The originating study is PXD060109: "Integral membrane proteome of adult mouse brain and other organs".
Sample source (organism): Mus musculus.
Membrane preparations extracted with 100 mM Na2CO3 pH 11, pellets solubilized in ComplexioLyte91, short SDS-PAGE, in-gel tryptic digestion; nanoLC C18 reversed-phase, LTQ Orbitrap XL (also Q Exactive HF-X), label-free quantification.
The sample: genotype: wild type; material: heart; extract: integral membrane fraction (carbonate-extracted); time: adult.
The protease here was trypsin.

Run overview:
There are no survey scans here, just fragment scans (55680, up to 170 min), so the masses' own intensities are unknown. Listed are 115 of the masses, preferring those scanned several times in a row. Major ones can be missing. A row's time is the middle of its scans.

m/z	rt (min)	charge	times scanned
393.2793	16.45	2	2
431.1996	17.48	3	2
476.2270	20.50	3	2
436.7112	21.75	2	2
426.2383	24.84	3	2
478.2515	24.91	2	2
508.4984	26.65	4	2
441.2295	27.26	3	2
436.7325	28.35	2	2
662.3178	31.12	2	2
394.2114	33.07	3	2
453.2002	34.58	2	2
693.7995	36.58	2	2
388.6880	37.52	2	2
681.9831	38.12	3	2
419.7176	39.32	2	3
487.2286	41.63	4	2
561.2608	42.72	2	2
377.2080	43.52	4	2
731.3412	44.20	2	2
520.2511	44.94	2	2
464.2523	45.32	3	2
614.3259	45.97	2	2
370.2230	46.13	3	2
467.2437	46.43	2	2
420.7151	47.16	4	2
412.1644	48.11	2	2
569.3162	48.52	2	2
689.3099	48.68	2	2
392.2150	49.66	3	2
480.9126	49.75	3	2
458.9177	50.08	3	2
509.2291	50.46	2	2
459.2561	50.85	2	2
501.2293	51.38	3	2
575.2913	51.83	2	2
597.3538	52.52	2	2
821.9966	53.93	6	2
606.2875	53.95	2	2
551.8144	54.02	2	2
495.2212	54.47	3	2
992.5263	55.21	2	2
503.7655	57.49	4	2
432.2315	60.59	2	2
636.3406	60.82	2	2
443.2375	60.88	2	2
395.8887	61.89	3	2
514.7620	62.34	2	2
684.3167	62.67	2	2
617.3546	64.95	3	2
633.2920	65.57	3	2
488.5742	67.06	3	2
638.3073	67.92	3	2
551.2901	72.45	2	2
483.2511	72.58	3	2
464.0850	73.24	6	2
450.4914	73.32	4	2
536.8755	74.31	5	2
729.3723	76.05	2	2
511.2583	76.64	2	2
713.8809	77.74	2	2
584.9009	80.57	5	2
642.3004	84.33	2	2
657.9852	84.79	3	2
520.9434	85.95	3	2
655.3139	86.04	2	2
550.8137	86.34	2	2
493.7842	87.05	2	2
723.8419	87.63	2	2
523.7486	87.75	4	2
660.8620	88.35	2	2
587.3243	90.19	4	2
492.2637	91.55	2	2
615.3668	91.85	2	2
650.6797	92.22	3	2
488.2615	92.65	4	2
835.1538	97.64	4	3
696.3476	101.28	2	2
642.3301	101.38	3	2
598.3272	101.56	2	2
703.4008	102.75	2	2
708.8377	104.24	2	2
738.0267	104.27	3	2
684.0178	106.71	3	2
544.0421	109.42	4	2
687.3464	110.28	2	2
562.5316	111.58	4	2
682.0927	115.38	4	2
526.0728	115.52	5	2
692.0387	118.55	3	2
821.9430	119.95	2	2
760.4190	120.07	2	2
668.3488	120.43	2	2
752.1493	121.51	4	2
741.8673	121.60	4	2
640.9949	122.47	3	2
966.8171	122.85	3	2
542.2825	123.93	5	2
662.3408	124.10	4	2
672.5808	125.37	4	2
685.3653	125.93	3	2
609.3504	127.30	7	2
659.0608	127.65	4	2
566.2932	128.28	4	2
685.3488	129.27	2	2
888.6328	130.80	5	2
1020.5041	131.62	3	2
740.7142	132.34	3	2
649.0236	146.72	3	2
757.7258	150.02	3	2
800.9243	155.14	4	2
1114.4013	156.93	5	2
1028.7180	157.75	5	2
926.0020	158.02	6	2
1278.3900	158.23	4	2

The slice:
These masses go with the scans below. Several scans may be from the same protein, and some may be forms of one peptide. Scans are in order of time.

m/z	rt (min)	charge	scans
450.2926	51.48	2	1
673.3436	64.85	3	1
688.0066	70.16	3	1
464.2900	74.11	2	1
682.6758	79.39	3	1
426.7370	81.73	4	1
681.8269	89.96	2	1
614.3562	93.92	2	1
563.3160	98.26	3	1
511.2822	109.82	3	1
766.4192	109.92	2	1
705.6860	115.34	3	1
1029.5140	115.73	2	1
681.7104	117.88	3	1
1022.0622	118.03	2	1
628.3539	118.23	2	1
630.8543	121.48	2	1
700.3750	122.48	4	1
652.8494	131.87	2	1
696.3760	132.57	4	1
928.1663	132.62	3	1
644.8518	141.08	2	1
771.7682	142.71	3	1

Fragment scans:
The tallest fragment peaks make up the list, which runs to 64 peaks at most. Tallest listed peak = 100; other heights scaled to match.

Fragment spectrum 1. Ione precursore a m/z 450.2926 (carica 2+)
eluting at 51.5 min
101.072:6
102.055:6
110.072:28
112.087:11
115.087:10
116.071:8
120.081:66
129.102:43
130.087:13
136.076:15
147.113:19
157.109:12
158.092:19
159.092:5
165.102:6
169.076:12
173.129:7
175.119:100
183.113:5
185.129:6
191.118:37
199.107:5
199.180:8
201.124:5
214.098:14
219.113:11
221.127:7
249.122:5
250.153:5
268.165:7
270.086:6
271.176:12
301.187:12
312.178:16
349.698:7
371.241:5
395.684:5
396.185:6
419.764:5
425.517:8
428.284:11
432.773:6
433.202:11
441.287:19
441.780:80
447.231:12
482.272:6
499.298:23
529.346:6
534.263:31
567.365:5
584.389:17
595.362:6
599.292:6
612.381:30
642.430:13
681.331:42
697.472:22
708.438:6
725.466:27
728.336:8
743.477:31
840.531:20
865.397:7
Ion assignments: y1 = 175.12; y4 = 529.35; y5 = 642.43; y6 = 743.48; b3 = 371.24; b4 = 499.30; b4++ = 250.15; b5 = 612.38; b6 = 725.47; y1-H2O = 157.11; y1-NH3 = 158.09; y2-NH3 = 271.18; b4-NH3 = 482.27; b5-NH3 = 595.36; b6-NH3 = 708.44; a5 = 584.39; a6 = 697.47; precursor-H2O++ = 441.29; precursor-NH3++ = 441.78; imm Q = 101.07; imm R-NH3 = 112.09
Best hit: RTLQILR
Est. probability: 99%
Lower-ranked matches: n/a
From: NADH dehydrogenase [ubiquinone] 1 alpha subcomplex subunit 13 (Ndufa13, Q9ERS2) (or a close relative)

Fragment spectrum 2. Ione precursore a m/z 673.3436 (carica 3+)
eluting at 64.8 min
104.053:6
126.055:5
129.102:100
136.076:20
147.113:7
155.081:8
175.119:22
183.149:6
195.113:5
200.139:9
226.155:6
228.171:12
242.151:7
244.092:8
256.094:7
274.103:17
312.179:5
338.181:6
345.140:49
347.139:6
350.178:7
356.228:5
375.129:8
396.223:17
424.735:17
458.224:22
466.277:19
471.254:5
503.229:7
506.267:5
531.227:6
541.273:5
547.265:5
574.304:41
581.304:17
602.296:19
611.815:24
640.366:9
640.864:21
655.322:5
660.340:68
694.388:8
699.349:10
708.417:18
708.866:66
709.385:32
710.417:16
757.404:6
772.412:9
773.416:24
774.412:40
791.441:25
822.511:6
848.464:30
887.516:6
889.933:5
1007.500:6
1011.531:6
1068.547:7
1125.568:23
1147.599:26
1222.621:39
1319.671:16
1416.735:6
Ion assignments: y1 = 175.12; y3 = 466.28; y4 = 581.30; y5 = 694.39; y6 = 791.44; y6++ = 396.22; y7 = 848.46; y7++ = 424.74; y8 = 1011.53; y8++ = 506.27; y9 = 1068.55; y10 = 1125.57; y11 = 1222.62; y11++ = 611.82; y12 = 1319.67; y12++ = 660.34; y13 = 1416.74; y13++ = 708.87; b2 = 228.17; b3 = 356.23; b4 = 471.25; b5 = 602.30; b6 = 699.35; b6++ = 350.18; b10 = 1007.50; y6-NH3 = 774.41; a5 = 574.30; PG internal = 155.08; PP internal = 195.11; QD internal = 244.09; KQDM internal = 503.23; imm M = 104.05; imm Y = 136.08
Best hit: VKQDMPPPGGYGPIDYKR
Est. probability: 99%
Lower-ranked matches: n/a
From: NADH dehydrogenase [ubiquinone] 1 alpha subcomplex subunit 13 (Ndufa13, Q9ERS2)

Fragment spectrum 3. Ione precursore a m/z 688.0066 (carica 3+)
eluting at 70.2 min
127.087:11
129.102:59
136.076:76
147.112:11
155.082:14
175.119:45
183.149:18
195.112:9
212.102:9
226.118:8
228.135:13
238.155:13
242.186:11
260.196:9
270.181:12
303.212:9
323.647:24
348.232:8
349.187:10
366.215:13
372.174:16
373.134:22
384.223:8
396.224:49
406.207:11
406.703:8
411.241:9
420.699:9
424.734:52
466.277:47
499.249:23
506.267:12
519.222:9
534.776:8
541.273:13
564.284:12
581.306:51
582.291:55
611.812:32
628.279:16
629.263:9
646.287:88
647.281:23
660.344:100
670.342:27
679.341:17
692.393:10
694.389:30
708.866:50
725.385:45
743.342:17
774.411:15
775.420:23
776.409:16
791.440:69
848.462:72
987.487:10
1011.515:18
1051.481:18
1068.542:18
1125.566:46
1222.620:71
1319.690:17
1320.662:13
Against scan 2, this peptide measures about 43.99 Da heavier. Shared peaks include scan 2's y8++, y9, y10, y11, y11++, y12, y12++ and y13++. Moved by the same mass, divided by the ion's charge: that scan's b5 to 646.29, b6 to 743.34, b6++ to 372.17, b10 to 1051.48.
Ion assignments: y1 = 175.12; y2 = 303.21; y3 = 466.28; y4 = 581.31; y5 = 694.39; y6 = 791.44; y6++ = 396.22; y7 = 848.46; y7++ = 424.73; y8 = 1011.52; y8++ = 506.27; y9 = 1068.54; y9++ = 534.78; y10 = 1125.57; y11 = 1222.62; y11++ = 611.81; y12 = 1319.69; y12++ = 660.34; y13++ = 708.87; b3 = 384.22; b4 = 499.25; b5 = 646.29; b5++ = 323.65; b6 = 743.34; b6++ = 372.17; b7++ = 420.70; b10 = 1051.48; y4-NH3 = 564.28; y6-NH3 = 774.41; b2-H2O = 238.16; b3-H2O = 366.22; b5-CH4SO = 582.29; b5-H2O = 628.28; b5-NH3 = 629.26; b6-CH4SO = 679.34; b10-CH4SO = 987.49; PG-CO internal = 127.09; PG internal = 155.08; PP internal = 195.11; PGG internal = 212.10; PPPG internal = 349.19; PPPGG internal = 406.21; KQDM[Oxidation] internal = 519.22; imm Y = 136.08
Best hit: [Formyl]-VKQDM[Oxidation]PPPGGYGPIDYKR
Est. probability: 90%
Lower-ranked matches: n/a
From: NADH dehydrogenase [ubiquinone] 1 alpha subcomplex subunit 13 (Ndufa13, Q9ERS2)

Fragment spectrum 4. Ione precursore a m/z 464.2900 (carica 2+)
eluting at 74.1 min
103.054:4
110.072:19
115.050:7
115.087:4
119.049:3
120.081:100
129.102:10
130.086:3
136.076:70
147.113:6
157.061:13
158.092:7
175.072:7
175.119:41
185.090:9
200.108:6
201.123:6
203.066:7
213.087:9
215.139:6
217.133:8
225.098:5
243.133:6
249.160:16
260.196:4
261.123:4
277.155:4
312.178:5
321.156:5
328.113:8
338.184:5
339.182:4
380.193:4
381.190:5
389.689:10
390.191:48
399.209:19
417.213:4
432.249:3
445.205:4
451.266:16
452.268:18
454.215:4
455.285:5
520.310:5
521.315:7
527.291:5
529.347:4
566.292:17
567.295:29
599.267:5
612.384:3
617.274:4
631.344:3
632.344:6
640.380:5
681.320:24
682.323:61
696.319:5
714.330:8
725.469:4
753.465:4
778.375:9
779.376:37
Ion assignments: y1 = 175.12; b5 = 527.29; b6 = 640.38; b7 = 753.47; y1-NH3 = 158.09; b4-H2O = 452.27; b6-NH3++ = 312.18; a6 = 612.38; a7 = 725.47; precursor-H2O++ = 455.29
Best hit: IAREGLLR
Est. probability: 35%
Lower-ranked matches: n/a

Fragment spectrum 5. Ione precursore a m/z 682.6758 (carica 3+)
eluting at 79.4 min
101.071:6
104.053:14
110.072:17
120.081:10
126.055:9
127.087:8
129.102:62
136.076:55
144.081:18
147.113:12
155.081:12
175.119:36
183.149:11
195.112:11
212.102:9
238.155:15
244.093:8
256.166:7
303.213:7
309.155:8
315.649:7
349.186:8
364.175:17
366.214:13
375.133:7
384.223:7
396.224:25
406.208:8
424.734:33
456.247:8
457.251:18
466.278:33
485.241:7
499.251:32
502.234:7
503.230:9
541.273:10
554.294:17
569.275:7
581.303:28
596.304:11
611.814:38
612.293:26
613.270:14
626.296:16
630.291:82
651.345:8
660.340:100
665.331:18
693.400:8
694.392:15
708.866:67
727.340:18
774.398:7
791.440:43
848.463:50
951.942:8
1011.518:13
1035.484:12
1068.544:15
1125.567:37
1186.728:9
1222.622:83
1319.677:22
Relative to scan 3, the neutral mass is about 15.99 Da lighter. Shared peaks include that scan's y8, y9, y10, y11, y11++, y12, y12++ and y13++. Moved by the same mass, divided by the ion's charge: that scan's b5 to 630.29, b5++ to 315.65, b6 to 727.34, b6++ to 364.18, b10 to 1035.48.
Ion assignments: y1 = 175.12; y2 = 303.21; y3 = 466.28; y4 = 581.30; y5 = 694.39; y6 = 791.44; y6++ = 396.22; y7 = 848.46; y7++ = 424.73; y8 = 1011.52; y9 = 1068.54; y10 = 1125.57; y11 = 1222.62; y11++ = 611.81; y12 = 1319.68; y12++ = 660.34; y13++ = 708.87; b2 = 256.17; b3 = 384.22; b4 = 499.25; b5 = 630.29; b5++ = 315.65; b6 = 727.34; b6++ = 364.18; b10 = 1035.48; b2-H2O = 238.16; b3-H2O = 366.21; b5-NH3 = 613.27; PG-CO internal = 127.09; PG internal = 155.08; PP internal = 195.11; PGG internal = 212.10; QD internal = 244.09; PPGG internal = 309.16; PPPG internal = 349.19; QDM internal = 375.13; PPPGG internal = 406.21; KQDM internal = 503.23; PPPGGY internal = 569.28; imm Q = 101.07; imm M = 104.05; imm Y = 136.08
Best hit: [Formyl]-VKQDMPPPGGYGPIDYKR
Est. probability: 90%
Lower-ranked matches: n/a
From: NADH dehydrogenase [ubiquinone] 1 alpha subcomplex subunit 13 (Ndufa13, Q9ERS2)

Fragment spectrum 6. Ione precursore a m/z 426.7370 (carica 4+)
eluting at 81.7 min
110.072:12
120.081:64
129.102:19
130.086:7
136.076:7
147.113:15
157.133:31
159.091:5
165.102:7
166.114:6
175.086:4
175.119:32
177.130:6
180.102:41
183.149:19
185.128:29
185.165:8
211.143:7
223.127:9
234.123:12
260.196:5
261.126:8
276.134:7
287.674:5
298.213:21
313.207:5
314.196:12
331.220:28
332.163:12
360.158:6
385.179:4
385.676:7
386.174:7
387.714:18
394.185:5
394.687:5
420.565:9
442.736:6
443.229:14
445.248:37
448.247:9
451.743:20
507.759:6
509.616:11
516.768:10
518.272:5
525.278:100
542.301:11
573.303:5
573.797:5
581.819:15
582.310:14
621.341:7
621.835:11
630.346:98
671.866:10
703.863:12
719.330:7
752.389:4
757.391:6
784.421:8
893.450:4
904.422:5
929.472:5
Ion assignments: y1 = 175.12; y2 = 331.22; y2++ = 166.11; y4++ = 287.67; y6++ = 387.71; y7++ = 451.74; y8++ = 525.28; y9++ = 581.82; y10++ = 630.35; y10+++ = 420.57; y11++ = 703.86; b2 = 185.13; b3 = 298.21; b4 = 445.25; b5 = 542.30; y2-H2O = 313.21; y2-NH3 = 314.20; y6-NH3 = 757.39; y7-H2O++ = 442.74; y7-NH3++ = 443.23; y8-NH3++ = 516.77; y9-NH3++ = 573.30; y10-NH3++ = 621.84; y11-CH4SO++ = 671.87; a2 = 157.13; PL-CO internal = 183.15; PL internal = 211.14; LM[Oxidation] internal = 261.13; FQ internal = 276.13; ALM[Oxidation] internal = 332.16; imm F = 120.08
Best hit: IALM[Oxidation]PLFQAEKDRR
Est. probability: 99%
Lower-ranked matches: n/a
From: NADH dehydrogenase [ubiquinone] 1 alpha subcomplex subunit 13 (Ndufa13, Q9ERS2)

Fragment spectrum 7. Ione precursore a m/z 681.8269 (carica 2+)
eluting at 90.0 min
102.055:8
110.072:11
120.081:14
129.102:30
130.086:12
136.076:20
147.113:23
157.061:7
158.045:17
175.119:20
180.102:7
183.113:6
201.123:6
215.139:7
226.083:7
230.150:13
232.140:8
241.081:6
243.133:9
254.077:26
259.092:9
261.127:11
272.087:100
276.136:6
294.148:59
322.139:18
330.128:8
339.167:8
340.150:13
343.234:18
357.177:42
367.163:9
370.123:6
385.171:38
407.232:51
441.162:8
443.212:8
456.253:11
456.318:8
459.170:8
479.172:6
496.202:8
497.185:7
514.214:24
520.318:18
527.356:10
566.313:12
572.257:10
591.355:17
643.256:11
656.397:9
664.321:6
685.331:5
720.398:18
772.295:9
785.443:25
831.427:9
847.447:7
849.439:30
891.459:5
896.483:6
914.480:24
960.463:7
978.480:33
Ion assignments: y1 = 147.11; y2 = 294.15; y3 = 407.23; y4 = 520.32; y5 = 591.36; y6 = 720.40; y7 = 849.44; y8 = 978.48; b1 = 158.05; b2 = 272.09; b3 = 385.17; b4 = 514.21; b5 = 643.26; b6 = 772.30; y1-H2O = 129.10; y1-NH3 = 130.09; y2-CH4SO = 230.15; y2-H2O = 276.14; y3-CH4SO = 343.23; y4-CH4SO = 456.32; y5-CH4SO = 527.36; y6-CH4SO = 656.40; y7-CH4SO = 785.44; y7-H2O = 831.43; y8-CH4SO = 914.48; y8-H2O = 960.46; b2-H2O = 254.08; b3-H2O = 367.16; b4-H2O = 496.20; b4-NH3 = 497.19; a3 = 357.18; LE-CO internal = 215.14; EE-H2O internal = 241.08; LE internal = 243.13; EE internal = 259.09; IM[Oxidation] internal = 261.13; EEA internal = 330.13; EEAI internal = 443.21; EEEA internal = 459.17; imm E = 102.06
Best hit: [Formyl]-ENLEEEAIIM[Oxidation]K
Est. probability: 90%
Lower-ranked matches: n/a
From: NADH dehydrogenase [ubiquinone] 1 alpha subcomplex subunit 13 (Ndufa13, Q9ERS2)

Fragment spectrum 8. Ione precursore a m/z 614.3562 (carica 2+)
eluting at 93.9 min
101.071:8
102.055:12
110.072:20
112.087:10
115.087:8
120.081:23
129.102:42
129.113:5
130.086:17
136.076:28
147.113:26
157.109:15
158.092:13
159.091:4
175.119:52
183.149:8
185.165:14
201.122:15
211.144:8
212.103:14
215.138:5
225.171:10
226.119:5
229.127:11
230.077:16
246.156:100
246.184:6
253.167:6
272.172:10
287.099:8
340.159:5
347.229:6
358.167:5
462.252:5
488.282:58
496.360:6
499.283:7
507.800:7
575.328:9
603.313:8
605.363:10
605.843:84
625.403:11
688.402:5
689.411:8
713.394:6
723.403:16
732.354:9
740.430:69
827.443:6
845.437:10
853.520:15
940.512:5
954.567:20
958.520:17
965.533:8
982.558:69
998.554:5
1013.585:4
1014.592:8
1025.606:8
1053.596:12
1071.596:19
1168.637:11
Ion assignments: y1 = 175.12; y2 = 246.16; y4 = 488.28; y5 = 603.31; y6 = 732.35; y7 = 845.44; y8 = 958.52; y9 = 1071.60; b4 = 496.36; b5 = 625.40; b6 = 740.43; b7 = 853.52; b8 = 982.56; b9 = 1053.60; y1-H2O = 157.11; y1-NH3 = 158.09; y2-NH3 = 229.13; y8-H2O = 940.51; b2-NH3 = 253.17; b6-NH3 = 723.40; b8-NH3 = 965.53; a1 = 129.11; a8 = 954.57; a9 = 1025.61; precursor-NH3++ = 605.84; imm E = 102.06; imm R-NH3 = 112.09
Best hit: RLLIEDLEAR
Est. probability: 99%
Lower-ranked matches: n/a
From: NADH dehydrogenase [ubiquinone] 1 alpha subcomplex subunit 13 (Ndufa13, Q9ERS2)

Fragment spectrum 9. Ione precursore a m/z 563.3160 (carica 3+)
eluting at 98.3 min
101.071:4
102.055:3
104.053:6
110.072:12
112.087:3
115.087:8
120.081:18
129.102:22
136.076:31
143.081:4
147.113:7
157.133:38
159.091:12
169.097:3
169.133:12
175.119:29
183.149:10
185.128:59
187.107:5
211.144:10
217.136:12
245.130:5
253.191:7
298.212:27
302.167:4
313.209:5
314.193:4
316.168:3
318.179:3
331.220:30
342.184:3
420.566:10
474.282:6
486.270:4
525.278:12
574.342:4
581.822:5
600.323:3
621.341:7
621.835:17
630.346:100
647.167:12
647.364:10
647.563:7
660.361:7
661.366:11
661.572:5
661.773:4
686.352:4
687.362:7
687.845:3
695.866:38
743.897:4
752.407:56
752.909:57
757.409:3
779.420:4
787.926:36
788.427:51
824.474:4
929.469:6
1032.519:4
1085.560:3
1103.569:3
Compared with scan 6, the neutral mass is about 15.99 Da lighter. Shared peaks include that scan's b2, b3, y1, y2, y8++, y9++ and y10++. Moved by the same mass, divided by the ion's charge: that scan's y11++ to 695.87.
Ion assignments: y1 = 175.12; y2 = 331.22; y4 = 574.34; y8++ = 525.28; y9++ = 581.82; y10++ = 630.35; y11++ = 695.87; y12++ = 752.41; y13++ = 787.93; b2 = 185.13; b3 = 298.21; b13++ = 757.41; y2-H2O = 313.21; y2-NH3 = 314.19; y5-NH3 = 686.35; y8-NH3 = 1032.52; y10-H2O++ = 621.34; y10-NH3++ = 621.84; y12-NH3++ = 743.90; y13-NH3++ = 779.42; a2 = 157.13; PL-CO internal = 183.15; PL internal = 211.14; LM-CO internal = 217.14; LM internal = 245.13; ALM internal = 316.17; LMP internal = 342.18; PLFQ internal = 486.27; imm Q = 101.07; imm E = 102.06; imm M = 104.05; imm R-NH3 = 112.09; imm F = 120.08; y12++ M+1 = 752.91; y13++ M+1 = 788.43
Best hit: IALMPLFQAEKDRR
Est. probability: 99%
Lower-ranked matches: n/a
From: NADH dehydrogenase [ubiquinone] 1 alpha subcomplex subunit 13 (Ndufa13, Q9ERS2)

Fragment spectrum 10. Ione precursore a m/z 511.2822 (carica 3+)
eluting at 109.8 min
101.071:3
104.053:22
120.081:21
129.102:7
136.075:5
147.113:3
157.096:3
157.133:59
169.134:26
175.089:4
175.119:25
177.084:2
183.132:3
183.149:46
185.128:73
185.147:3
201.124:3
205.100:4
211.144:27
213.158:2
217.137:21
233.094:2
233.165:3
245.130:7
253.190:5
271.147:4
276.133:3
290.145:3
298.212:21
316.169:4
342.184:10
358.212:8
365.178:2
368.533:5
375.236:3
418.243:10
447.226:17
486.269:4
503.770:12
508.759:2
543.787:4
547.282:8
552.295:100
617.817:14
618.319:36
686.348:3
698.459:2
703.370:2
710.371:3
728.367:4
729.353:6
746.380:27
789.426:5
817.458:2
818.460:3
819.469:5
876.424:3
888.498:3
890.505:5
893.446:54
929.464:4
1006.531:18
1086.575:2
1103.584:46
Compared with scan 9, this peptide measures about 156.10 Da lighter. Shared peaks include scan 9's b2, b3 and y1. Shifted by that mass, divided by the ion's charge: that scan's y4 to 418.24 (y3 here), y8++ to 447.23 (y7++ here), y9++ to 503.77 (y8++ here), y10++ to 552.30 (y9++ here), y11++ to 617.82 (y10++ here).
Ion assignments: y1 = 175.12; y2 = 290.15; y3 = 418.24; y4 = 547.28; y5 = 618.32; y6 = 746.38; y7 = 893.45; y7++ = 447.23; y8 = 1006.53; y8++ = 503.77; y9 = 1103.58; y9++ = 552.30; y10++ = 617.82; b2 = 185.13; b3 = 298.21; y6-H2O = 728.37; y6-NH3 = 729.35; y6-NH3++ = 365.18; y7-NH3 = 876.42; y9-NH3++ = 543.79; a2 = 157.13; PL-CO internal = 183.15; PL internal = 211.14; LM-CO internal = 217.14; LM internal = 245.13; FQ internal = 276.13; ALM internal = 316.17; LMP internal = 342.18; PLF internal = 358.21; PLFQ internal = 486.27; PLFQAE internal = 686.35; imm Q = 101.07; imm M = 104.05; imm F = 120.08
Best hit: IALMPLFQAEKDR
Est. probability: 99%
Lower-ranked matches: n/a
From: NADH dehydrogenase [ubiquinone] 1 alpha subcomplex subunit 13 (Ndufa13, Q9ERS2)

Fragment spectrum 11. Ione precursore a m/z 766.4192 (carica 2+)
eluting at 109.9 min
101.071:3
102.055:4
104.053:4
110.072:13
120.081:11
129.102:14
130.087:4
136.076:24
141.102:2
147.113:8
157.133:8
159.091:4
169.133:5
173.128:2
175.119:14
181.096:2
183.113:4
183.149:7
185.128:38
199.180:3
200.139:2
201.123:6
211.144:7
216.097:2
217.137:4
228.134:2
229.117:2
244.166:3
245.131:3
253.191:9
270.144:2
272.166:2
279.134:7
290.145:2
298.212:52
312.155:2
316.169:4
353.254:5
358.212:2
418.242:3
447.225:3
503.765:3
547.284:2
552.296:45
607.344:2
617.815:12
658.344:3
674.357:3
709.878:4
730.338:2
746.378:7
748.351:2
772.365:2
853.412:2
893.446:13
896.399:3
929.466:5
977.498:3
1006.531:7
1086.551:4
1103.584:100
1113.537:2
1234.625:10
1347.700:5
The same neutral mass as scan 10, in a different charge state and at about the same time. The peaks in common include scan 10's y6, y7, y7++, y8, y8++, y9, y9++ and y10++.
Ion assignments: y1 = 175.12; y2 = 290.15; y3 = 418.24; y4 = 547.28; y6 = 746.38; y7 = 893.45; y7++ = 447.23; y8 = 1006.53; y8++ = 503.77; y9 = 1103.58; y9++ = 552.30; y10 = 1234.63; y10++ = 617.82; y11 = 1347.70; y11++ = 674.36; y12++ = 709.88; b2 = 185.13; b3 = 298.21; y9-NH3 = 1086.55; a2 = 157.13; PL-CO internal = 183.15; PL internal = 211.14; LM-CO internal = 217.14; LM internal = 245.13; ALM internal = 316.17; PLF internal = 358.21; imm Q = 101.07; imm E = 102.06; imm M = 104.05; imm F = 120.08
Best hit: IALMPLFQAEKDR
Est. probability: 99%
Lower-ranked matches: n/a
From: NADH dehydrogenase [ubiquinone] 1 alpha subcomplex subunit 13 (Ndufa13, Q9ERS2)

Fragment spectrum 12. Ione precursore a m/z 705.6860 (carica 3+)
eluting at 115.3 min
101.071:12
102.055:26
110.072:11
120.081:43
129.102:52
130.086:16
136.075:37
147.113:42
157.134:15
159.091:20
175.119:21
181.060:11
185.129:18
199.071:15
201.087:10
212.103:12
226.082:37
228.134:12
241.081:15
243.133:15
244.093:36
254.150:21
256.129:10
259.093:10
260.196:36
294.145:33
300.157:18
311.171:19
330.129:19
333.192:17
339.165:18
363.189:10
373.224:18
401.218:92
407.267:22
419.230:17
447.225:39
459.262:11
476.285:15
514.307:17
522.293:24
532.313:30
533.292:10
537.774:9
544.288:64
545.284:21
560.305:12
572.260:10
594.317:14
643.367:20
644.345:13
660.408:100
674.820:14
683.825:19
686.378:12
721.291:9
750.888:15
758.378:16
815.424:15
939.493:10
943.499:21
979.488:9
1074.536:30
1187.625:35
Ion assignments: y1 = 147.11; y2 = 333.19; y4 = 544.29; y6 = 758.38; y7 = 943.50; y8 = 1074.54; y8++ = 537.77; y9 = 1187.63; y9++ = 594.32; y11++ = 686.38; y13++ = 815.42; b2 = 244.09; y1-H2O = 129.10; y1-NH3 = 130.09; b2-H2O = 226.08; b3-H2O = 339.17; a1 = 102.06; VPN internal = 311.17; EEA internal = 330.13; imm W = 159.09
Best hit: ENLEEEAIIMK[Carbamidomethyl]DVPNWK
Est. probability: 75%
Lower-ranked matches: n/a
From: NADH dehydrogenase [ubiquinone] 1 alpha subcomplex subunit 13 (Ndufa13, Q9ERS2), if the peptide is right

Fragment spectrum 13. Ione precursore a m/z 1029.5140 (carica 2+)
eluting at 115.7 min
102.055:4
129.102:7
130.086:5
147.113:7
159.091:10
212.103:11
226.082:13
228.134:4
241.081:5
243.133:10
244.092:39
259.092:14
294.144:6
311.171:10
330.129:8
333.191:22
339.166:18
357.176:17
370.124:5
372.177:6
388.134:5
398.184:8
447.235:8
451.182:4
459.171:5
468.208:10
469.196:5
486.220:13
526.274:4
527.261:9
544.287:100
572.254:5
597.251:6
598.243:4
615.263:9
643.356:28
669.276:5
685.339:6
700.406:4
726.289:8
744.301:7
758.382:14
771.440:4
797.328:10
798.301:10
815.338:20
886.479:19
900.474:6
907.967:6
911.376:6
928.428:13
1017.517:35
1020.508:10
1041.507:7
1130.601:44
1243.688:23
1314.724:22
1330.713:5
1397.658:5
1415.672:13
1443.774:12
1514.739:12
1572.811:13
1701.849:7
Ion assignments: y1 = 147.11; y2 = 333.19; y3 = 447.24; y4 = 544.29; y5 = 643.36; y6 = 758.38; y7 = 886.48; y8 = 1017.52; y9 = 1130.60; y10 = 1243.69; y11 = 1314.72; y12 = 1443.77; y13 = 1572.81; y14 = 1701.85; y15++ = 907.97; b2 = 244.09; b3 = 357.18; b4 = 486.22; b5 = 615.26; b6 = 744.30; b7 = 815.34; b8 = 928.43; b9 = 1041.51; b12 = 1415.67; b13 = 1514.74; y1-H2O = 129.10; y1-NH3 = 130.09; y4-H2O = 526.27; y4-NH3 = 527.26; b2-H2O = 226.08; b3-H2O = 339.17; b4-H2O = 468.21; b4-NH3 = 469.20; b5-H2O = 597.25; b6-H2O = 726.29; b7-H2O = 797.33; b12-H2O = 1397.66; a1 = 102.06; precursor-H2O++ = 1020.51; PN internal = 212.10; NL internal = 228.13; EE-H2O internal = 241.08; LE internal = 243.13; EE internal = 259.09; VPN internal = 311.17; EEA internal = 330.13; EEE-H2O internal = 370.12; LEE internal = 372.18; EEE internal = 388.13; PNW internal = 398.18; EEEA internal = 459.17; imm W = 159.09
Best hit: ENLEEEAIIMKDVPNWK
Est. probability: 99%
Lower-ranked matches: n/a
From: NADH dehydrogenase [ubiquinone] 1 alpha subcomplex subunit 13 (Ndufa13, Q9ERS2)

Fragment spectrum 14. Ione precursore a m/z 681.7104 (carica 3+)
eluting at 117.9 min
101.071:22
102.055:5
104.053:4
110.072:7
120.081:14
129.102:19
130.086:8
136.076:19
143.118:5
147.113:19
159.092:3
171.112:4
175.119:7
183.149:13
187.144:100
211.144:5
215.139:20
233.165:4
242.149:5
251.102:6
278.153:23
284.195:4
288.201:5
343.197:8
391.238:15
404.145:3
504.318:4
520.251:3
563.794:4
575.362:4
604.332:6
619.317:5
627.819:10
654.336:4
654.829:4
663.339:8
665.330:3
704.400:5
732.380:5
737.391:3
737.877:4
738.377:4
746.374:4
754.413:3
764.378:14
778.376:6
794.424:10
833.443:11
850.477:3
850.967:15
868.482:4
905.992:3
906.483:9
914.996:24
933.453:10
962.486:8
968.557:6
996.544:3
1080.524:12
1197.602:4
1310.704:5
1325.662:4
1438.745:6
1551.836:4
Ion assignments: y1 = 147.11; y2 = 278.15; y3 = 391.24; y4 = 504.32; y5 = 575.36; y6 = 704.40; y7 = 833.44; y8 = 962.49; y12++ = 737.88; y13++ = 794.42; y14++ = 850.97; y15++ = 915.00; b2 = 215.14; b3 = 343.20; b8 = 968.56; y1-H2O = 129.10; y1-NH3 = 130.09; y15-H2O++ = 905.99; y15-NH3++ = 906.48; a2 = 187.14; LQ internal = 242.15; imm Q = 101.07; imm E = 102.06; imm M = 104.05; y12++ M+1 = 738.38
Best hit: TLQILRENLEEEAIIMK
Est. probability: 99%
Lower-ranked matches: n/a
From: NADH dehydrogenase [ubiquinone] 1 alpha subcomplex subunit 13 (Ndufa13, Q9ERS2)

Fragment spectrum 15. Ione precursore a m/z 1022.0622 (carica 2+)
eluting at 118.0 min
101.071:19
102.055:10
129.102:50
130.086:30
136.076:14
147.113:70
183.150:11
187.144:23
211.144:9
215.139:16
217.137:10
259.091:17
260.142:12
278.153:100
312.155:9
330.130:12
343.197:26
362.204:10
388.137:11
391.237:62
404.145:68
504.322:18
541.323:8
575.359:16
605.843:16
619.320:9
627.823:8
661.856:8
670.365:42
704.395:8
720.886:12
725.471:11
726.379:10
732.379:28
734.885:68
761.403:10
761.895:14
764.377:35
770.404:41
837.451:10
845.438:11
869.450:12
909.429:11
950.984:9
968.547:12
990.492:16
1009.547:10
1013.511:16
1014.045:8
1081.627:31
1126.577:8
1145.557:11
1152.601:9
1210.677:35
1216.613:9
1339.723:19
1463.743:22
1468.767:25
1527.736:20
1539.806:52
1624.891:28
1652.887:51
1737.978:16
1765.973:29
Same neutral mass as scan 14, in a different charge state and at about the same time. Shared peaks include scan 14's b3, b8, y1, y2, y3, y4, y5 and y6.
Ion assignments: y1 = 147.11; y2 = 278.15; y3 = 391.24; y4 = 504.32; y5 = 575.36; y6 = 704.40; b2 = 215.14; b3 = 343.20; b6 = 725.47; b8 = 968.55; b9 = 1081.63; b9++ = 541.32; b10 = 1210.68; b10++ = 605.84; b11 = 1339.72; b11++ = 670.37; b12 = 1468.77; b12++ = 734.89; b13 = 1539.81; b13++ = 770.40; b14 = 1652.89; b15 = 1765.97; y1-H2O = 129.10; y1-NH3 = 130.09; y2-H2O = 260.14; b11-NH3++ = 661.86; b12-NH3++ = 726.38; b13-H2O++ = 761.40; b13-NH3++ = 761.90; a2 = 187.14; a14 = 1624.89; a15 = 1737.98; EE internal = 259.09; EEA internal = 330.13; EEE internal = 388.14; imm Q = 101.07; imm E = 102.06
Best hit: TLQILRENLEEEAIIMK
Est. probability: 99%
Lower-ranked matches: n/a
From: NADH dehydrogenase [ubiquinone] 1 alpha subcomplex subunit 13 (Ndufa13, Q9ERS2)

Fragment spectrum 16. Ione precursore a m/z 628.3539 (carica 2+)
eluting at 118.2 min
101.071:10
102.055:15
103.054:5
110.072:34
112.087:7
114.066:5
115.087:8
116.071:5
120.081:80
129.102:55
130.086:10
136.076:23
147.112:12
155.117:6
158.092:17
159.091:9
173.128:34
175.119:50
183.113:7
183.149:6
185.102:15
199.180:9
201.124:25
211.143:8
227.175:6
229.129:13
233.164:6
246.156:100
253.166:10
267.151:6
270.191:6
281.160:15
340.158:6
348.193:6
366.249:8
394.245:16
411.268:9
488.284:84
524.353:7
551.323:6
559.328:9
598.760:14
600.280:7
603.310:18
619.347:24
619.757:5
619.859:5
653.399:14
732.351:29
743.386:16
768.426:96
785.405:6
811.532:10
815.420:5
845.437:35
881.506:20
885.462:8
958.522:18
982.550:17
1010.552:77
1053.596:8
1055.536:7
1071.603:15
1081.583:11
Against scan 8, the neutral mass is about 28.00 Da heavier. The peaks in common include scan 8's y1, y2, y4, y5, y6, y7, y8 and y9. Moved by the same mass: that scan's b4 to 524.35, b5 to 653.40, b6 to 768.43, b7 to 881.51, b8 to 1010.55.
Ion assignments: y1 = 175.12; y2 = 246.16; y4 = 488.28; y5 = 603.31; y6 = 732.35; y7 = 845.44; y8 = 958.52; y9 = 1071.60; b1 = 185.10; b3 = 411.27; b4 = 524.35; b5 = 653.40; b6 = 768.43; b7 = 881.51; b8 = 1010.55; b9 = 1081.58; y1-NH3 = 158.09; y2-NH3 = 229.13; y9-H2O = 1053.60; b2-NH3 = 281.16; b3-NH3 = 394.25; a2 = 270.19; a8 = 982.55; precursor-H2O++ = 619.35; LL-CO internal = 199.18; LL internal = 227.18; imm E = 102.06; imm R-NH3 = 112.09
Best hit: [Formyl]-RLLIEDLEAR
Est. probability: 90%
Lower-ranked matches: n/a
From: NADH dehydrogenase [ubiquinone] 1 alpha subcomplex subunit 13 (Ndufa13, Q9ERS2)

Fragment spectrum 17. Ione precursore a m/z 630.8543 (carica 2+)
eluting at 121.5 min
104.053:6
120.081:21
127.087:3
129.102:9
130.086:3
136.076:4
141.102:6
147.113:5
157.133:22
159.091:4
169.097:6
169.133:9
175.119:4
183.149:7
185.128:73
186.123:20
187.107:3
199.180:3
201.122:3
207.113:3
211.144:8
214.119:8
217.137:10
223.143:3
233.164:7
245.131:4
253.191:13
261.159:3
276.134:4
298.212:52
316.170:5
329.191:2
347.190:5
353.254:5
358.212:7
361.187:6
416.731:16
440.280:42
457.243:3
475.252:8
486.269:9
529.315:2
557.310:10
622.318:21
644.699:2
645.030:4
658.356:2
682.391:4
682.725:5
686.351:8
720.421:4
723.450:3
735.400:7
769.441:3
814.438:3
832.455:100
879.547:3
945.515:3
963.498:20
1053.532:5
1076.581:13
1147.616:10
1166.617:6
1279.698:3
Against scan 11, the neutral mass is about 271.13 Da lighter. Recurring here: scan 11's b2 and b3. Shifted by that mass: that scan's y3 to 147.11 (y1 here), y6 to 475.25 (y4 here), y7 to 622.32 (y5 here), y8 to 735.40 (y6 here), y9 to 832.46 (y7 here).
Ion assignments: y1 = 147.11; y3 = 347.19; y4 = 475.25; y5 = 622.32; y6 = 735.40; y7 = 832.46; y7++ = 416.73; y8 = 963.50; y9 = 1076.58; y10 = 1147.62; b2 = 185.13; b3 = 298.21; y1-H2O = 129.10; y1-NH3 = 130.09; y4-H2O = 457.24; y7-H2O = 814.44; a2 = 157.13; PL-CO internal = 183.15; PL internal = 211.14; LM-CO internal = 217.14; LF-CO internal = 233.16; LM internal = 245.13; LF internal = 261.16; FQ internal = 276.13; ALM internal = 316.17; PLF internal = 358.21; PLFQ internal = 486.27; PLFQA internal = 557.31; PLFQAE internal = 686.35; imm M = 104.05; imm F = 120.08
Best hit: IALMPLFQAEK
Est. probability: 99%
Lower-ranked matches: n/a
From: NADH dehydrogenase [ubiquinone] 1 alpha subcomplex subunit 13 (Ndufa13, Q9ERS2)

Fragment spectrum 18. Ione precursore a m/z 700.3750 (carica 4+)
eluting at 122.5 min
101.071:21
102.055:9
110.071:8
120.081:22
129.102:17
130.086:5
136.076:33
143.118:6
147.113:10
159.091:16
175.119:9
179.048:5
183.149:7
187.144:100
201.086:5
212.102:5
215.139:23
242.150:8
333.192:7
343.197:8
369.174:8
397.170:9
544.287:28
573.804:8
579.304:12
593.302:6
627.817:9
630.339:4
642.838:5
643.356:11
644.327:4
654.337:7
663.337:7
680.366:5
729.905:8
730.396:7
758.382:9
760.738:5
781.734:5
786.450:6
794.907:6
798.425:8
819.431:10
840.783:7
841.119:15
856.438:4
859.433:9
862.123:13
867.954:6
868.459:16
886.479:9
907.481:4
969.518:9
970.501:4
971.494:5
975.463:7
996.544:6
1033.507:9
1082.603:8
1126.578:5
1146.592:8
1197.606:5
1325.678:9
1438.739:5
Compared with scan 13, the neutral mass is about 740.46 Da heavier. Shared peaks include that scan's y1, y2, y4, y5, y6 and y7.
Ion assignments: y1 = 147.11; y2 = 333.19; y4 = 544.29; y5 = 643.36; y6 = 758.38; y7 = 886.48; y8 = 1033.51; y9 = 1146.59; y9++ = 573.80; y10++ = 630.34; y12++ = 730.40; y13++ = 794.91; y14++ = 859.43; y19+++ = 781.73; y20+++ = 819.43; y21+++ = 862.12; b2 = 215.14; b3 = 343.20; y1-H2O = 129.10; y1-NH3 = 130.09; y7-H2O = 868.46; y8-CH4SO = 969.52; y9-CH4SO = 1082.60; a2 = 187.14; EA internal = 201.09; PN internal = 212.10; LQ internal = 242.15; imm Q = 101.07; imm E = 102.06; imm W = 159.09
Best hit: TLQILRENLEEEAIIM[Oxidation]KDVPNWK
Est. probability: 99%
Lower-ranked matches: n/a
From: NADH dehydrogenase [ubiquinone] 1 alpha subcomplex subunit 13 (Ndufa13, Q9ERS2)

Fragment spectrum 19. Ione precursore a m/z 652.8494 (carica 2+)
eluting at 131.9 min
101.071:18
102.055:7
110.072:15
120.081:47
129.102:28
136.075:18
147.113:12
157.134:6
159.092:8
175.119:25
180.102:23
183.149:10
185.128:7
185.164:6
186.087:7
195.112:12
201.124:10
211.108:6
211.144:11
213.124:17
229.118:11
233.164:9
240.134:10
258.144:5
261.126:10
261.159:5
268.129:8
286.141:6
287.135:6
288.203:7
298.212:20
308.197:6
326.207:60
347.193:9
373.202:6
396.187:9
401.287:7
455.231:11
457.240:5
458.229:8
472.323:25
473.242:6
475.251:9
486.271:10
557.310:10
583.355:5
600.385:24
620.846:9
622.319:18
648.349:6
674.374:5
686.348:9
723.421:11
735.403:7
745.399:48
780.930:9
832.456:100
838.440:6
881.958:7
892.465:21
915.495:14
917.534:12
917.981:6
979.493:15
Against scan 17, this peptide measures about 43.99 Da heavier. Shared peaks include scan 17's y1, y3, y4, y5, y6 and y7.
Ion assignments: y1 = 147.11; y3 = 347.19; y4 = 475.25; y5 = 622.32; y6 = 735.40; y7 = 832.46; y8 = 979.49; b2 = 213.12; b3 = 326.21; b4 = 473.24; y1-H2O = 129.10; y2-H2O = 258.14; y4-H2O = 457.24; y4-NH3 = 458.23; y8-CH4SO = 915.50; b2-H2O = 195.11; b3-H2O = 308.20; b4-H2O = 455.23; a2 = 185.13; a3 = 298.21; precursor-CH4SO++ = 620.85; PL-CO internal = 183.15; PL internal = 211.14; LF-CO internal = 233.16; LM[Oxidation] internal = 261.13; LF internal = 261.16; PLFQ internal = 486.27; PLFQA internal = 557.31; PLFQAE internal = 686.35; imm Q = 101.07; imm E = 102.06; imm F = 120.08
Best hit: [Formyl]-IALM[Oxidation]PLFQAEK
Est. probability: 85%
Lower-ranked matches: n/a
From: NADH dehydrogenase [ubiquinone] 1 alpha subcomplex subunit 13 (Ndufa13, Q9ERS2)

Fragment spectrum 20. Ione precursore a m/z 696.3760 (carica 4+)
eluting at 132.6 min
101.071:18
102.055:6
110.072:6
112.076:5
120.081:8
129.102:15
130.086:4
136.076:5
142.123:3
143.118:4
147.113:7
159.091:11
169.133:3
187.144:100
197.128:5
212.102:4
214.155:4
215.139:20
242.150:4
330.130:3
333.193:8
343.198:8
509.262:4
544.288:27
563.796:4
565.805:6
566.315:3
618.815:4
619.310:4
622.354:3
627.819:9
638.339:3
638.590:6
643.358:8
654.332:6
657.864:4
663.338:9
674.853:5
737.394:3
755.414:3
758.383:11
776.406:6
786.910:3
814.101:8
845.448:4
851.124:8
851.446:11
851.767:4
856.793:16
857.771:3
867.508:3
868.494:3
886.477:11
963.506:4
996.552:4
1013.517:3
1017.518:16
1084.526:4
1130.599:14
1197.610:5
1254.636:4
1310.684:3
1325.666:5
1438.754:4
Relative to scan 18, the neutral mass is about 16.00 Da lighter. Recurring here: scan 18's b2, b3, y1, y2, y4, y5, y6 and y7. Shifted by that mass, divided by the ion's charge: that scan's y8 to 1017.52, y9 to 1130.60, y9++ to 565.81, y13++ to 786.91, y19+++ to 776.41.
Ion assignments: y1 = 147.11; y2 = 333.19; y4 = 544.29; y5 = 643.36; y6 = 758.38; y7 = 886.48; y8 = 1017.52; y8++ = 509.26; y9 = 1130.60; y9++ = 565.81; y11++ = 657.86; y13++ = 786.91; y19+++ = 776.41; y20+++ = 814.10; y21+++ = 856.79; b2 = 215.14; b3 = 343.20; y1-H2O = 129.10; y1-NH3 = 130.09; b2-H2O = 197.13; a2 = 187.14; PN internal = 212.10; LQ-CO internal = 214.16; LQ internal = 242.15; EEA internal = 330.13; imm Q = 101.07; imm E = 102.06; imm W = 159.09
Best hit: TLQILRENLEEEAIIMKDVPNWK
Est. probability: 99%
Lower-ranked matches: n/a
From: NADH dehydrogenase [ubiquinone] 1 alpha subcomplex subunit 13 (Ndufa13, Q9ERS2)

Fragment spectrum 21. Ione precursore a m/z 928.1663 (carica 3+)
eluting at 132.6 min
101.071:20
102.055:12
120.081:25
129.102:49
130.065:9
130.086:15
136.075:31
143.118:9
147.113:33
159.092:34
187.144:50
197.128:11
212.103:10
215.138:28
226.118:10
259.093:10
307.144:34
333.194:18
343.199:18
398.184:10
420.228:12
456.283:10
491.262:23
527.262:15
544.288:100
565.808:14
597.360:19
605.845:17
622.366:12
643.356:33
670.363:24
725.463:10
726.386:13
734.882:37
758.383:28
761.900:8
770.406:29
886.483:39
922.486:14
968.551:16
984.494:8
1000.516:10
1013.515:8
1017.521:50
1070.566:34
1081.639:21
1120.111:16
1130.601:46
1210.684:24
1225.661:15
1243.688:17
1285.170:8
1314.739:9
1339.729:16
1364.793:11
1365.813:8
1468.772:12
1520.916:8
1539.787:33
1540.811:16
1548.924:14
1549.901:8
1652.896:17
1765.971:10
Same neutral mass as scan 20, at another charge and at about the same time. Recurring here: that scan's y2, y4, y5, y6, y7, y8, y9 and y9++.
Ion assignments: y1 = 147.11; y2 = 333.19; y4 = 544.29; y5 = 643.36; y6 = 758.38; y7 = 886.48; y8 = 1017.52; y9 = 1130.60; y9++ = 565.81; y10 = 1243.69; y11 = 1314.74; b2 = 215.14; b3 = 343.20; b4 = 456.28; b6 = 725.46; b8 = 968.55; b9 = 1081.64; b10 = 1210.68; b10++ = 605.85; b11 = 1339.73; b11++ = 670.36; b12 = 1468.77; b12++ = 734.88; b13 = 1539.79; b13++ = 770.41; b14 = 1652.90; b15 = 1765.97; b18++ = 1070.57; b19++ = 1120.11; b21++ = 1225.66; y1-H2O = 129.10; y1-NH3 = 130.09; y4-NH3 = 527.26; b2-H2O = 197.13; b12-NH3++ = 726.39; b13-NH3++ = 761.90; a2 = 187.14; precursor-NH3+++ = 922.49; PN internal = 212.10; EE internal = 259.09; PNW internal = 398.18; imm Q = 101.07; imm E = 102.06; imm W = 159.09
Best hit: TLQILRENLEEEAIIMKDVPNWK
Est. probability: 99%
Lower-ranked matches: n/a
From: NADH dehydrogenase [ubiquinone] 1 alpha subcomplex subunit 13 (Ndufa13, Q9ERS2)

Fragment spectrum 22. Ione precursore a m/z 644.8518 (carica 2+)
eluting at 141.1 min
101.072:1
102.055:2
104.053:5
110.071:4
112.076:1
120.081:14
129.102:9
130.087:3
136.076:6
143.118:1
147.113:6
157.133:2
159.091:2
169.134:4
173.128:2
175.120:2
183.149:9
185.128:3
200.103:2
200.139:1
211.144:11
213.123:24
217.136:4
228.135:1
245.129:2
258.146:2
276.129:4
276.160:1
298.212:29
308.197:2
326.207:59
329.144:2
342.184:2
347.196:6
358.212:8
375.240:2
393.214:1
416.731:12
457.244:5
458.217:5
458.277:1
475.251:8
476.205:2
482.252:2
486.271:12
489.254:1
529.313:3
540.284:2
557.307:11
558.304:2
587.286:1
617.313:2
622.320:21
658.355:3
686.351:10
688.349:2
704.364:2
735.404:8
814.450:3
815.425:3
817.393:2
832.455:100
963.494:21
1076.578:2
Relative to scan 19, the neutral mass is about 16.00 Da lighter. Recurring here: that scan's b2, b3, y1, y3, y4, y5, y6 and y7. Moved by the same mass: that scan's b4 to 457.24, y8 to 963.49.
Ion assignments: y1 = 147.11; y3 = 347.20; y4 = 475.25; y5 = 622.32; y6 = 735.40; y7 = 832.46; y7++ = 416.73; y8 = 963.49; y8++ = 482.25; y9 = 1076.58; b2 = 213.12; b3 = 326.21; b4 = 457.24; b7 = 814.45; y1-H2O = 129.10; y1-NH3 = 130.09; y2-H2O = 258.15; y7-NH3 = 815.43; b3-H2O = 308.20; a2 = 185.13; a3 = 298.21; PL-CO internal = 183.15; QA internal = 200.10; PL internal = 211.14; QAE internal = 329.14; LMP internal = 342.18; PLF internal = 358.21; PLFQ internal = 486.27; MPLF internal = 489.25; PLFQA internal = 557.31; PLFQAE internal = 686.35; imm Q = 101.07; imm E = 102.06; imm M = 104.05; imm F = 120.08
Best hit: [Formyl]-IALMPLFQAEK
Est. probability: 85%
Lower-ranked matches: n/a
From: NADH dehydrogenase [ubiquinone] 1 alpha subcomplex subunit 13 (Ndufa13, Q9ERS2)

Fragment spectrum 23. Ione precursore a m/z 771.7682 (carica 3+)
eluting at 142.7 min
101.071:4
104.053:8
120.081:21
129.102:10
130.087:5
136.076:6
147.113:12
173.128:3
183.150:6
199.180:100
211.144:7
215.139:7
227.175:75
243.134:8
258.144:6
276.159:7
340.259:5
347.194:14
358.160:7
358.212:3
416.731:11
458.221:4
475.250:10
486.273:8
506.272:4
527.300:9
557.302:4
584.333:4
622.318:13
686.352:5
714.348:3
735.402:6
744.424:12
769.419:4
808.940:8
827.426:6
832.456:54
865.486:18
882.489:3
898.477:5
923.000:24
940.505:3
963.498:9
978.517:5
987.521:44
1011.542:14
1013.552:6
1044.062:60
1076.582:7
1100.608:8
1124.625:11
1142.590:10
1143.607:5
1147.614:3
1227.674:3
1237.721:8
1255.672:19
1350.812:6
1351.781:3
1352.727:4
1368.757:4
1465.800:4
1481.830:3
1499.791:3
Relative to scan 17, the neutral mass is about 1052.59 Da heavier. Shared peaks include that scan's y4, y5, y6, y7, y7++, y8, y9 and y10. Moved by the same mass: that scan's b2 to 1237.72 (b11 here), b3 to 1350.81 (b12 here).
Ion assignments: y1 = 147.11; y2 = 276.16; y3 = 347.19; y4 = 475.25; y5 = 622.32; y6 = 735.40; y7 = 832.46; y7++ = 416.73; y8 = 963.50; y9 = 1076.58; y10 = 1147.61; y13++ = 744.42; y14++ = 808.94; y15++ = 865.49; y16++ = 923.00; y17++ = 987.52; y18++ = 1044.06; y19++ = 1100.61; b2 = 227.18; b3 = 340.26; b5 = 584.33; b9++ = 527.30; b11 = 1237.72; b12 = 1350.81; b13 = 1481.83; y1-H2O = 129.10; y1-NH3 = 130.09; y2-H2O = 258.14; y4-NH3 = 458.22; y17-H2O++ = 978.52; a2 = 199.18; PL-CO internal = 183.15; PL internal = 211.14; IE-CO internal = 215.14; IE internal = 243.13; IED internal = 358.16; PLF internal = 358.21; PLFQ internal = 486.27; PLFQAE internal = 686.35; imm Q = 101.07; imm M = 104.05; imm F = 120.08
Best hit: LLIEDLEARIALMPLFQAEK
Est. probability: 99%
Lower-ranked matches: n/a
From: NADH dehydrogenase [ubiquinone] 1 alpha subcomplex subunit 13 (Ndufa13, Q9ERS2)

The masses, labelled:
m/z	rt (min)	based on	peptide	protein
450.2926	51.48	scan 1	RTLQILR	Ndufa13 (or a close relative)
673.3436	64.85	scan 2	VKQDMPPPGGYGPIDYKR	Ndufa13
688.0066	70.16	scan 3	[Formyl]-VKQDM[Oxidation]PPPGGYGPIDYKR	Ndufa13
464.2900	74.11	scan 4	IAREGLLR (only a guess)	-
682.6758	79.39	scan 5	[Formyl]-VKQDMPPPGGYGPIDYKR	Ndufa13
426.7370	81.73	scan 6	IALM[Oxidation]PLFQAEKDRR	Ndufa13
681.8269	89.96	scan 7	[Formyl]-ENLEEEAIIM[Oxidation]K	Ndufa13
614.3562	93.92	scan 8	RLLIEDLEAR	Ndufa13
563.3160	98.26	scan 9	IALMPLFQAEKDRR	Ndufa13
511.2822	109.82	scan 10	IALMPLFQAEKDR	Ndufa13
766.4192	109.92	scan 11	IALMPLFQAEKDR	Ndufa13
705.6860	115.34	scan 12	ENLEEEAIIMK[Carbamidomethyl]DVPNWK (uncertain)	Ndufa13, if the peptide is right
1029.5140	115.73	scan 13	ENLEEEAIIMKDVPNWK	Ndufa13
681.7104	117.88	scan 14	TLQILRENLEEEAIIMK	Ndufa13
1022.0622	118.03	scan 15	TLQILRENLEEEAIIMK	Ndufa13
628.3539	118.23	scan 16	[Formyl]-RLLIEDLEAR	Ndufa13
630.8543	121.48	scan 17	IALMPLFQAEK	Ndufa13
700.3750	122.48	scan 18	TLQILRENLEEEAIIM[Oxidation]KDVPNWK	Ndufa13
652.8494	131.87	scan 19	[Formyl]-IALM[Oxidation]PLFQAEK	Ndufa13
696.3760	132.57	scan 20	TLQILRENLEEEAIIMKDVPNWK	Ndufa13
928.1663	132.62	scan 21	TLQILRENLEEEAIIMKDVPNWK	Ndufa13
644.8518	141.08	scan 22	[Formyl]-IALMPLFQAEK	Ndufa13
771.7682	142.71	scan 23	LLIEDLEARIALMPLFQAEK	Ndufa13

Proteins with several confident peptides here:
- Scans 1, 2, 3, 5, 6, 7, 8, 9, 10, 11, 13, 14, 15, 16, 17, 18, 19, 20, 21, 22 and 23: 11 peptides of NADH dehydrogenase [ubiquinone] 1 alpha subcomplex subunit 13 (Ndufa13, Q9ERS2). These scans cover residues 6-23 and 59-105 of its 144 residues. 1 of the peptides could also come from a close relative. Scan 12 may belong here too.